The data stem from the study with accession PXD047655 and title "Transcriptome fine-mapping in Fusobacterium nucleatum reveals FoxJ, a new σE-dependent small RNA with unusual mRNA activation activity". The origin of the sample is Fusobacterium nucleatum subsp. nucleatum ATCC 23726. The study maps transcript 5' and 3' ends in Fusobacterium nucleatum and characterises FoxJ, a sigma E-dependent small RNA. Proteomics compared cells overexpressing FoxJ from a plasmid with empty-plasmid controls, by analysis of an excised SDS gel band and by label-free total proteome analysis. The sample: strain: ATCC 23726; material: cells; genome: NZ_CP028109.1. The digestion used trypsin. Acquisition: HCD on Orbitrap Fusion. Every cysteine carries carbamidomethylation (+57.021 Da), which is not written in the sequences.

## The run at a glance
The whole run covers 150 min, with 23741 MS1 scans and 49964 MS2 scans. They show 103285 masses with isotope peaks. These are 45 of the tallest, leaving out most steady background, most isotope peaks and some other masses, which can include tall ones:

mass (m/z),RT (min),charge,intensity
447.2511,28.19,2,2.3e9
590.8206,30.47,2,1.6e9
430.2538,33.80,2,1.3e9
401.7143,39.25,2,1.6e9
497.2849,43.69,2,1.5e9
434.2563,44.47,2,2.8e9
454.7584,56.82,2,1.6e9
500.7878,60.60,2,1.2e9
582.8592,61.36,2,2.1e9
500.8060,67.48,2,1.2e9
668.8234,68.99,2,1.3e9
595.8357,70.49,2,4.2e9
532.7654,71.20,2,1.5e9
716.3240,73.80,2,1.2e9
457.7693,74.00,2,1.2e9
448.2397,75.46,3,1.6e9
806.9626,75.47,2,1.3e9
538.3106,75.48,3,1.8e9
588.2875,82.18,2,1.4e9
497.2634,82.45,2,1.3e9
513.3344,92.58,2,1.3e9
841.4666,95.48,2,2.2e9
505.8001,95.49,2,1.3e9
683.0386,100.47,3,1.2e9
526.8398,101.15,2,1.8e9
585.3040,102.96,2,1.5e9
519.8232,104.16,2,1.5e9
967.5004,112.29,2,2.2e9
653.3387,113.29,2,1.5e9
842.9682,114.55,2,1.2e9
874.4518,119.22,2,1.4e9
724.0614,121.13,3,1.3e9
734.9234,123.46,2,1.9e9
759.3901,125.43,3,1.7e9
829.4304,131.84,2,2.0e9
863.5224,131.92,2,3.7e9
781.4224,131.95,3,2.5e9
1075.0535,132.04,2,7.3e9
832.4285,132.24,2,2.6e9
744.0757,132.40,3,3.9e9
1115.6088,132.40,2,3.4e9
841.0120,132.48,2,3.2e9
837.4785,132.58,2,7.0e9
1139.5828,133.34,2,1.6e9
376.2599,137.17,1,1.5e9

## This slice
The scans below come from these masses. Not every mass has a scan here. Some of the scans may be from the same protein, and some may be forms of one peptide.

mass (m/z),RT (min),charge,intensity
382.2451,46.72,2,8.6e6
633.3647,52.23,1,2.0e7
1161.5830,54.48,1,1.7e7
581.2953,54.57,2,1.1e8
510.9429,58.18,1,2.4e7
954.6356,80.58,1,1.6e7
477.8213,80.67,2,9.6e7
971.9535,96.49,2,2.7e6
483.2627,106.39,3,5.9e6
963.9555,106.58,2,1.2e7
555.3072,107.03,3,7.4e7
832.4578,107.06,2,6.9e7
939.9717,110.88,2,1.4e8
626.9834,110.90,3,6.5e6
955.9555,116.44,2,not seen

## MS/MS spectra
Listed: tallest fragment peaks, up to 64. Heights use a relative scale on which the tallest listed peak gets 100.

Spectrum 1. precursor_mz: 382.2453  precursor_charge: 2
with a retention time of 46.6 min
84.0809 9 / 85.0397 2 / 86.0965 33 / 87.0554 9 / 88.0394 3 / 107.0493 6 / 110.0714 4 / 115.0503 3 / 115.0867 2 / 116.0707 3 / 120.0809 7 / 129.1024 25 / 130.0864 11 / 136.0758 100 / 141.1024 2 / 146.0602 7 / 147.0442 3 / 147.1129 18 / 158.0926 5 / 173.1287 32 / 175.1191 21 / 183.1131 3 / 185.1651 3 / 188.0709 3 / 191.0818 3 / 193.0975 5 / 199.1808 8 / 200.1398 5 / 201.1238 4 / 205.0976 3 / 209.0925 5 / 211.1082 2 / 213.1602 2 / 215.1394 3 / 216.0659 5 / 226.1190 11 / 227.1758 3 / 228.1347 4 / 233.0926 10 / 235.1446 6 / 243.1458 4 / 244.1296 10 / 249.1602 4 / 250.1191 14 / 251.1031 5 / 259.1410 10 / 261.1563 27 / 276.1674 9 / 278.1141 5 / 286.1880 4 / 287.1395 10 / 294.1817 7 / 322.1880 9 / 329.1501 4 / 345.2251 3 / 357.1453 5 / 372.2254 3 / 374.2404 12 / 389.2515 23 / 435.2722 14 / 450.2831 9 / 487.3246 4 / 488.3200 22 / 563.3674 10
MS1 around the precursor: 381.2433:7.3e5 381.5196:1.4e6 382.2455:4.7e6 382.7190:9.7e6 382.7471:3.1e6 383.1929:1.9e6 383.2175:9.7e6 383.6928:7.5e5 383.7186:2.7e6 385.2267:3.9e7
Ions assigned: no assignments
Candidate: no peptide assigned

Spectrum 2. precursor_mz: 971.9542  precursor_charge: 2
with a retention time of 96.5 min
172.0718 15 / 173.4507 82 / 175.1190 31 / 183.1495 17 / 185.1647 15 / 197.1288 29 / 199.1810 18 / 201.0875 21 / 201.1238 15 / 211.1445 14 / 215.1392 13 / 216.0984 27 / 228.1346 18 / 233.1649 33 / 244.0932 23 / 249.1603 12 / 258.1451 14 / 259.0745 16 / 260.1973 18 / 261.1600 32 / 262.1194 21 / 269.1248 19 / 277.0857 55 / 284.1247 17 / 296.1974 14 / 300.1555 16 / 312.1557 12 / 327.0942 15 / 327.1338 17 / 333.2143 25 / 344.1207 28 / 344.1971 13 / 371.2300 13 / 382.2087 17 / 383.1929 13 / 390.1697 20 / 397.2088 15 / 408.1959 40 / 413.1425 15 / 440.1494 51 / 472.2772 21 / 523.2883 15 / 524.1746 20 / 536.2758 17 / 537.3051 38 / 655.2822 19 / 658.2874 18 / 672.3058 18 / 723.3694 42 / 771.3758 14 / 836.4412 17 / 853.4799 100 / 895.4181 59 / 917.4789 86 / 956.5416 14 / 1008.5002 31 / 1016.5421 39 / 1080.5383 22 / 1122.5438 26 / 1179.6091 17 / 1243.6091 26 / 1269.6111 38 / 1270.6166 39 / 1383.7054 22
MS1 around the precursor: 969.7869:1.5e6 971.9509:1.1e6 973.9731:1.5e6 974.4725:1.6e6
Ions assigned: 260.1973: y2 +LK, 536.2758: y4 +M(ox)E, 917.4789: y8, 1080.5383: y9 +Y, 1243.6091: y10 +Y, 261.1600: b2 +FL, 408.1959: b3 +M(ox), 371.2300: y3-H2O, 472.2772: y4-CH4SO, 853.4799: y8-CH4SO, 1016.5421: y9-CH4SO, 1179.6091: y10-CH4SO, 344.1971: b3-CH4SO, 233.1649: a2
Candidate: FLM(ox)EYYYPGNIM(ox)ELK (near certain, 99%)
From: Sigma-54 interaction domain protein (atoC, D5RBS7)

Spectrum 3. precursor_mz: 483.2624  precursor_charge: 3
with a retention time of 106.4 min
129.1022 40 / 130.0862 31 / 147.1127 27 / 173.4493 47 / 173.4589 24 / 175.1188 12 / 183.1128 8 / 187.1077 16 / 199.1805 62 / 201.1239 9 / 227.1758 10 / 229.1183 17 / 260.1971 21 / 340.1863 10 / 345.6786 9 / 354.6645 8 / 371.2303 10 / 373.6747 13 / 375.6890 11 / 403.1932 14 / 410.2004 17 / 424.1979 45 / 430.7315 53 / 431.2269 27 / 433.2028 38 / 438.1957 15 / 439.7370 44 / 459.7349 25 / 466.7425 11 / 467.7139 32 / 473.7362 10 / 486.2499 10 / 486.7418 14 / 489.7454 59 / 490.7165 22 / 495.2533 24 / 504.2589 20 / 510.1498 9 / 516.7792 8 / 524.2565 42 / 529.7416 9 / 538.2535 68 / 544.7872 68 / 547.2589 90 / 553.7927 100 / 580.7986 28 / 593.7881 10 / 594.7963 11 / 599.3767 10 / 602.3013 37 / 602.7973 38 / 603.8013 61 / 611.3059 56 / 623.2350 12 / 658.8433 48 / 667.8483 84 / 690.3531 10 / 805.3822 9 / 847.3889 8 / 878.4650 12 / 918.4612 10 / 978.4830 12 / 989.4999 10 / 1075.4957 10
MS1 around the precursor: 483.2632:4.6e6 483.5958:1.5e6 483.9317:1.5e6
Ions assigned: no assignments
Candidate: no peptide assigned

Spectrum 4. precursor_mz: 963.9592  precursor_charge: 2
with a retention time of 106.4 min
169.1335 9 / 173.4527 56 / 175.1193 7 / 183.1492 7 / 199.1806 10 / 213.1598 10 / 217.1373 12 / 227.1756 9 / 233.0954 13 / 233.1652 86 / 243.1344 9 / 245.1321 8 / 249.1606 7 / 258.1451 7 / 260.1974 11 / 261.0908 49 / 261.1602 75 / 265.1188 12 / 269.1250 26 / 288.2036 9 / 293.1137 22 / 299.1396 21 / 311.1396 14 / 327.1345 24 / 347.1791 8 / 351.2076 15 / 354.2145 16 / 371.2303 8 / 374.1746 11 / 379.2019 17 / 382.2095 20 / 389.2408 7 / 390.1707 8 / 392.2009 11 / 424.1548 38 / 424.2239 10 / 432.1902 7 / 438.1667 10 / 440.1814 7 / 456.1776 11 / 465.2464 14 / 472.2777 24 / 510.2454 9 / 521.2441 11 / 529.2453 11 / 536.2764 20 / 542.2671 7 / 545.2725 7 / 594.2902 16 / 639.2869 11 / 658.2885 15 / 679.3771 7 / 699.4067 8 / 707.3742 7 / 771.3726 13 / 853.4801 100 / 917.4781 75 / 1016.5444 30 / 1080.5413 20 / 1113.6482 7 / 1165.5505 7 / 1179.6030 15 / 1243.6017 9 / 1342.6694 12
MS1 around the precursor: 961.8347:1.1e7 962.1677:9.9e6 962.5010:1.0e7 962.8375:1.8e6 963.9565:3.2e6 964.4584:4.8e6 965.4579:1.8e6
Compared with scan 2, the neutral mass is about 15.99 Da lighter. The peaks in common include scan 2's b2, y2, y4, y8, y9 and y10. Shifted by that mass: scan 2's b3 to 392.2009.
Ions assigned: 260.1974: y2 +LK, 389.2408: y3 +E, 536.2764: y4 +M(ox), 917.4781: y8, 1080.5413: y9 +Y, 1243.6017: y10 +Y, 261.1602: b2 +FL, 392.2009: b3 +M, 521.2441: b4 +E, 371.2303: y3-H2O, 472.2777: y4-CH4SO, 699.4067: y6-CH4SO, 853.4801: y8-CH4SO, 1016.5444: y9-CH4SO, 1179.6030: y10-CH4SO, 1342.6694: y11-CH4SO, 233.1652: a2, 269.1250: int. PGN, 374.1746: int. LME, 382.2095: int. PGNI, 390.1707: int. IM(ox)E, 424.1548: int. MEY, 432.1902: int. YPGN, 438.1667: int. EYY-H2O, 456.1776: int. EYY, 529.2453: int. PGNIM(ox), 658.2885: int. PGNIM(ox)E
Candidate: FLMEYYYPGNIM(ox)ELK (near certain, 99%)
From: Sigma-54 interaction domain protein (atoC, D5RBS7)

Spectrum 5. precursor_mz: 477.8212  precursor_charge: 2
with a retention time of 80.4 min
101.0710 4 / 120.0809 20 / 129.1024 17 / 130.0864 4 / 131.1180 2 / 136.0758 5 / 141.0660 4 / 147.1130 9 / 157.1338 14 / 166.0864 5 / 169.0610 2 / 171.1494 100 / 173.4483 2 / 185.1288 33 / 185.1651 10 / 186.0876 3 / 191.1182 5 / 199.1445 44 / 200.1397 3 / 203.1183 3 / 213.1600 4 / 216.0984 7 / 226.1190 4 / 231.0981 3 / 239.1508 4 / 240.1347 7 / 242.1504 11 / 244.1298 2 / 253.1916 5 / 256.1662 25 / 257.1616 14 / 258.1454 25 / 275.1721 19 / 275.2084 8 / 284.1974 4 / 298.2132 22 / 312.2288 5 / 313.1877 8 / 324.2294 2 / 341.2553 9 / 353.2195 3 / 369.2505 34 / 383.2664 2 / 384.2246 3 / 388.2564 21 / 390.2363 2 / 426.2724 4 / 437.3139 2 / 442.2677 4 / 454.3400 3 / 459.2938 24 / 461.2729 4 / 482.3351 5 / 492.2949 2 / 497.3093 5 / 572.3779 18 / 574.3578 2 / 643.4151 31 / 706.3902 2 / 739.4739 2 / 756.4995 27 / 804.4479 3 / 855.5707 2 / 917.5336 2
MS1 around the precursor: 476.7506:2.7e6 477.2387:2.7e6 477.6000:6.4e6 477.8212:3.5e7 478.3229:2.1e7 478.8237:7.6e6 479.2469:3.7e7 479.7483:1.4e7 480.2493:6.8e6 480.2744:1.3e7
Ions assigned: 147.1130: y1 +K, 275.1721: y2 +Q, 388.2564: y3 +L, 459.2938: y4 +A, 572.3779: y5 +I, 643.4151: y6 +A, 756.4995: y7 +I, 855.5707: y8 +V, 199.1445: b2 +VV, 312.2288: b3 +I, 383.2664: b4 +A, 129.1024: y1-H2O, 130.0864: y1-NH3, 257.1616: y2-H2O, 258.1454: y2-NH3, 442.2677: y4-NH3, 739.4739: y7-NH3, 171.1494: a2, 157.1338: int. IA-CO, 185.1288: int. IA, 185.1651: int. VI-CO, 213.1600: int. VI, 242.1504: int. LQ, 256.1662: int. AIA, 284.1974: int. VIA, 298.2132: int. IAI, 313.1877: int. ALQ, 369.2505: int. IAIA, 426.2724: int. IALQ, 101.0710: imm Q
Candidate: VVIAIALQK (near certain, 99%)
From: Sigma-54 interaction domain protein (atoC, D5RBS7)

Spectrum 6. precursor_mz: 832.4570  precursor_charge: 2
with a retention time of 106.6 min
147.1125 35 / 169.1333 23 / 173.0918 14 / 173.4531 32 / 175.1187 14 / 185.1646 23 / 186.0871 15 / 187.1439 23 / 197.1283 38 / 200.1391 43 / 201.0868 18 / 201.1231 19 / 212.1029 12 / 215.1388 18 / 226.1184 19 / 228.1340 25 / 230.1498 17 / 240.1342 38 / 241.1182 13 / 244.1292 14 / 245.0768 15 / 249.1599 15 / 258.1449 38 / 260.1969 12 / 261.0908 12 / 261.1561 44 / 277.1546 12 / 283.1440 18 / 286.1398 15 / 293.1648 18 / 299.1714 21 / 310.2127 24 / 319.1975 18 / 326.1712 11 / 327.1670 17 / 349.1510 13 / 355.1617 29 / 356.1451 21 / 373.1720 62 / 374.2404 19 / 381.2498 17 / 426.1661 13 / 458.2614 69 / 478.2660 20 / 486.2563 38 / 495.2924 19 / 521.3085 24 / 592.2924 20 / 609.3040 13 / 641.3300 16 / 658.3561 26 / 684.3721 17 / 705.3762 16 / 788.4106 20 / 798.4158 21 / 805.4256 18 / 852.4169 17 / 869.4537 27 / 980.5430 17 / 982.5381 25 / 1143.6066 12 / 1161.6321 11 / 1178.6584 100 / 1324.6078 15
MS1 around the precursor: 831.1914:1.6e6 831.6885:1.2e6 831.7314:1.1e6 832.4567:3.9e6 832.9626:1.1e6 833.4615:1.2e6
Ions assigned: 147.1125: y1 +K, 261.1561: y2 +N, 374.2404: y3 +L, 521.3085: y4 +F, 684.3721: y5 +Y, 798.4158: y6 +N, 869.4537: y7 +A, 982.5381: y8 +L, 1178.6584: y10 +PV, 258.1449: b2 +KE, 373.1720: b3 +D, 486.2563: b4 +I, 980.5430: b9, 1143.6066: b10 +Y, 244.1292: y2-NH3, 1161.6321: y10-NH3, 240.1342: b2-H2O, 241.1182: b2-NH3, 355.1617: b3-H2O, 356.1451: b3-NH3, 230.1498: a2, 458.2614: a4, 169.1333: int. PV-CO, 186.0871: int. AN, 197.1283: int. PV, 200.1391: int. LN-CO, 228.1340: int. LN, 245.0768: int. ED, 299.1714: int. LAN, 310.2127: int. IPV, 326.1712: int. DIP, 349.1510: int. ANY, 381.2498: int. PVLA, 495.2924: int. PVLAN, 658.3561: int. PVLANY
Candidate: KEDIPVLANYFLNK (near certain, 99%)
From: Sigma-54 interaction domain protein (atoC, D5RBS7)

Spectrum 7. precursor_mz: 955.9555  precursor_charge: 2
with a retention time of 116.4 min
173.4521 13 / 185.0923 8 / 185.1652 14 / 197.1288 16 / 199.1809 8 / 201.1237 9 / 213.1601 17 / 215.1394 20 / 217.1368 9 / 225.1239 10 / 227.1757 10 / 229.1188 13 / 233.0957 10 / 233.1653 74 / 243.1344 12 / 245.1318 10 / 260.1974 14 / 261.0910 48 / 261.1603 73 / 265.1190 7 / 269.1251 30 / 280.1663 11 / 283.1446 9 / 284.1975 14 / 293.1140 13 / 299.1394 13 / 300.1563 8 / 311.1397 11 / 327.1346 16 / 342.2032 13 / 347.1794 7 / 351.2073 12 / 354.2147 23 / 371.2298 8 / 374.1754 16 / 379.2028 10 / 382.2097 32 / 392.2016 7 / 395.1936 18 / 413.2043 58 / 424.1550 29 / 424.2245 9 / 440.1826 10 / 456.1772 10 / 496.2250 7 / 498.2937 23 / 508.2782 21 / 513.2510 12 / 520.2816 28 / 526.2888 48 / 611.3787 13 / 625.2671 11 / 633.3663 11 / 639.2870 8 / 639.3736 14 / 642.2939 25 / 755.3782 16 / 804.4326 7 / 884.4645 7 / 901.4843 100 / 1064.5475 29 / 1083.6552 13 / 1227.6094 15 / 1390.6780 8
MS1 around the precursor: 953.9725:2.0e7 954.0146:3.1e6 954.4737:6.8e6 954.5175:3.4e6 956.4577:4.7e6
Against scan 4, the neutral mass is about 16.01 Da lighter. Shared peaks include that scan's b2, b3 and y2. Shifted by that mass: that scan's y4 to 520.2816, y8 to 901.4843, y9 to 1064.5475, y10 to 1227.6094.
Ions assigned: 260.1974: y2 +LK, 520.2816: y4 +ME, 633.3663: y5 +I, 804.4326: y7 +GN, 901.4843: y8 +P, 1064.5475: y9 +Y, 1227.6094: y10 +Y, 1390.6780: y11 +Y, 261.1603: b2 +FL, 392.2016: b3 +M, 371.2298: y3-H2O, 884.4645: y8-NH3, 233.1653: a2, 269.1251: int. PGN, 374.1754: int. LME, 382.2097: int. PGNI, 424.1550: int. MEY, 456.1772: int. EYY, 513.2510: int. PGNIM, 642.2939: int. PGNIME
Candidate: FLMEYYYPGNIMELK (near certain, 99%)
From: Sigma-54 interaction domain protein (atoC, D5RBS7)

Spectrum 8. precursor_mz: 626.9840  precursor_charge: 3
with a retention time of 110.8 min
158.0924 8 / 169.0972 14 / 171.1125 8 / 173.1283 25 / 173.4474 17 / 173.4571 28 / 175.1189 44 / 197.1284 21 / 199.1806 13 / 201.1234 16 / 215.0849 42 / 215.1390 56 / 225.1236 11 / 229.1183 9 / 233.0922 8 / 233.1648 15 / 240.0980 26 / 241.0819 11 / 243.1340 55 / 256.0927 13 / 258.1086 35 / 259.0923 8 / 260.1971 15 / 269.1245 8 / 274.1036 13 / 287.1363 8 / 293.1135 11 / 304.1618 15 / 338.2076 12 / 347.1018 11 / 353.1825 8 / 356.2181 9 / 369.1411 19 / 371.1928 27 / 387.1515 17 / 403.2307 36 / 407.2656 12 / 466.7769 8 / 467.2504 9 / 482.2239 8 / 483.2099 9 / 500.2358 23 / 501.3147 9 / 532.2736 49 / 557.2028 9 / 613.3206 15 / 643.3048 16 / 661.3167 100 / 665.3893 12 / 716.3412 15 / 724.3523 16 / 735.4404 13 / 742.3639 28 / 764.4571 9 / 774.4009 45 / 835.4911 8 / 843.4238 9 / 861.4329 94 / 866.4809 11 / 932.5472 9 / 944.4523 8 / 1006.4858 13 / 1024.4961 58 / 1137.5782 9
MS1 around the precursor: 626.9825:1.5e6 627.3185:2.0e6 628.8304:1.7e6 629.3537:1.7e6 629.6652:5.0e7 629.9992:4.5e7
Ions assigned: 175.1189: y1 +R, 304.1618: y2 +E, 403.2307: y3 +V, 532.2736: y4 +E, 661.3167: y5 +E, 774.4009: y6 +L, 861.4329: y7 +S, 1024.4961: y8 +Y, 1137.5782: y9 +I, 243.1340: b2 +EI, 356.2181: b3 +L, 613.3206: b5 +EQ, 742.3639: b6 +E, 158.0924: y1-NH3, 287.1363: y2-NH3, 643.3048: y5-H2O, 843.4238: y7-H2O, 1006.4858: y8-H2O, 225.1236: b2-H2O, 338.2076: b3-H2O, 467.2504: b4-H2O, 724.3523: b6-H2O, 215.1390: a2, 173.1283: int. SL-CO, 201.1234: int. SL, 229.1183: int. EV, 240.0980: int. EQ-H2O, 241.0819: int. EE-H2O, 258.1086: int. EQ, 259.0923: int. EE, 353.1825: int. LEQ-H2O, 369.1411: int. EQE-H2O, 371.1928: int. LEQ, 387.1515: int. EQE, 500.2358: int. LEQE
Candidate: EILEQEIYSLEEVER (near certain, 99%)
From: Sigma-54 interaction domain protein (atoC, D5RBS7)

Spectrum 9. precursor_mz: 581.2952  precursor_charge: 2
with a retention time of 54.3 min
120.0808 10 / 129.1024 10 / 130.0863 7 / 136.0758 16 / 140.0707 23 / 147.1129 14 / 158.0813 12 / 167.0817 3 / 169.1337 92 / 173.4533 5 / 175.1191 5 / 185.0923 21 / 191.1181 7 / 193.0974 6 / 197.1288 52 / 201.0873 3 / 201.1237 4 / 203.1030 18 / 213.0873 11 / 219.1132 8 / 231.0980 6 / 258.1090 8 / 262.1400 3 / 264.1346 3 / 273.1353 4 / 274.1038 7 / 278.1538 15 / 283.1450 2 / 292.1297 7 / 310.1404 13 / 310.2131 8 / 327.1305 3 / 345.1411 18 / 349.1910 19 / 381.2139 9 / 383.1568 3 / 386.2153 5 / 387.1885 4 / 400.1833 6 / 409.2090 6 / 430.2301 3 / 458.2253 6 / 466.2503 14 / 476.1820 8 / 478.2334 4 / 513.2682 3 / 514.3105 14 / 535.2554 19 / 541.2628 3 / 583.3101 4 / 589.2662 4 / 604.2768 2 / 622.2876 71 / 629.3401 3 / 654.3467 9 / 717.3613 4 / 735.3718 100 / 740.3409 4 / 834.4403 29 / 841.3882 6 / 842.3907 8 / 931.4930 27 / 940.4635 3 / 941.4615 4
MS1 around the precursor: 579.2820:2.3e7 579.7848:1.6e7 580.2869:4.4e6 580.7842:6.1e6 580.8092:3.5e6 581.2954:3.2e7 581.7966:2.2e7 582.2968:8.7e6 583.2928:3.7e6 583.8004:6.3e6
Ions assigned: 147.1129: y1 +K, 278.1538: y2 +M, 349.1910: y3 +A, 478.2334: y4 +E, 535.2554: y5 +G, 622.2876: y6 +S, 735.3718: y7 +I, 834.4403: y8 +V, 931.4930: y9 +P, 466.2503: y9++, 231.0980: b2 +ET, 129.1024: y1-H2O, 130.0863: y1-NH3, 604.2768: y6-H2O, 717.3613: y7-H2O, 213.0873: b2-H2O, 310.1404: b3-H2O, 409.2090: b4-H2O, 203.1030: a2, 169.1337: int. PV-CO, 197.1288: int. PV, 201.0873: int. EA, 201.1237: int. IS, 258.1090: int. GEA, 274.1038: int. SGE, 310.2131: int. PVI, 345.1411: int. SGEA, 387.1885: int. ISGE, 583.3101: int. PVISGE
Candidate: ETPVISGEAMK (near certain, 99%)
From: Sigma-54 interaction domain protein (atoC, D5RBS7)

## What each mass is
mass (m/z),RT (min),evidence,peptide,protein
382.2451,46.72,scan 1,unknown,-
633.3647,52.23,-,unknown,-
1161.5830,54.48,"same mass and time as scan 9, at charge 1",ETPVISGEAMK,atoC
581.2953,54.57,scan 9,ETPVISGEAMK,atoC
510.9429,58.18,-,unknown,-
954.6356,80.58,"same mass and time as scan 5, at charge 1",VVIAIALQK,atoC
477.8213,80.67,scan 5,VVIAIALQK,atoC
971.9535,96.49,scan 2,FLM(ox)EYYYPGNIM(ox)ELK,atoC
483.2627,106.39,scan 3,unknown,-
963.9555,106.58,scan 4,FLMEYYYPGNIM(ox)ELK,atoC
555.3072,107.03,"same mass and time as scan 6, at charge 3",KEDIPVLANYFLNK,atoC
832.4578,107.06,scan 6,KEDIPVLANYFLNK,atoC
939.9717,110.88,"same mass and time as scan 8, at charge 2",EILEQEIYSLEEVER,atoC
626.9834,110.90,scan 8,EILEQEIYSLEEVER,atoC
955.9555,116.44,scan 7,FLMEYYYPGNIMELK,atoC

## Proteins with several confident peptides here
- Scans 2, 4, 5, 6, 7, 8 and 9: 5 peptides of Sigma-54 interaction domain protein (atoC, D5RBS7). These scans cover residues 317-330, 338-363 and 407-430 of its 461 residues.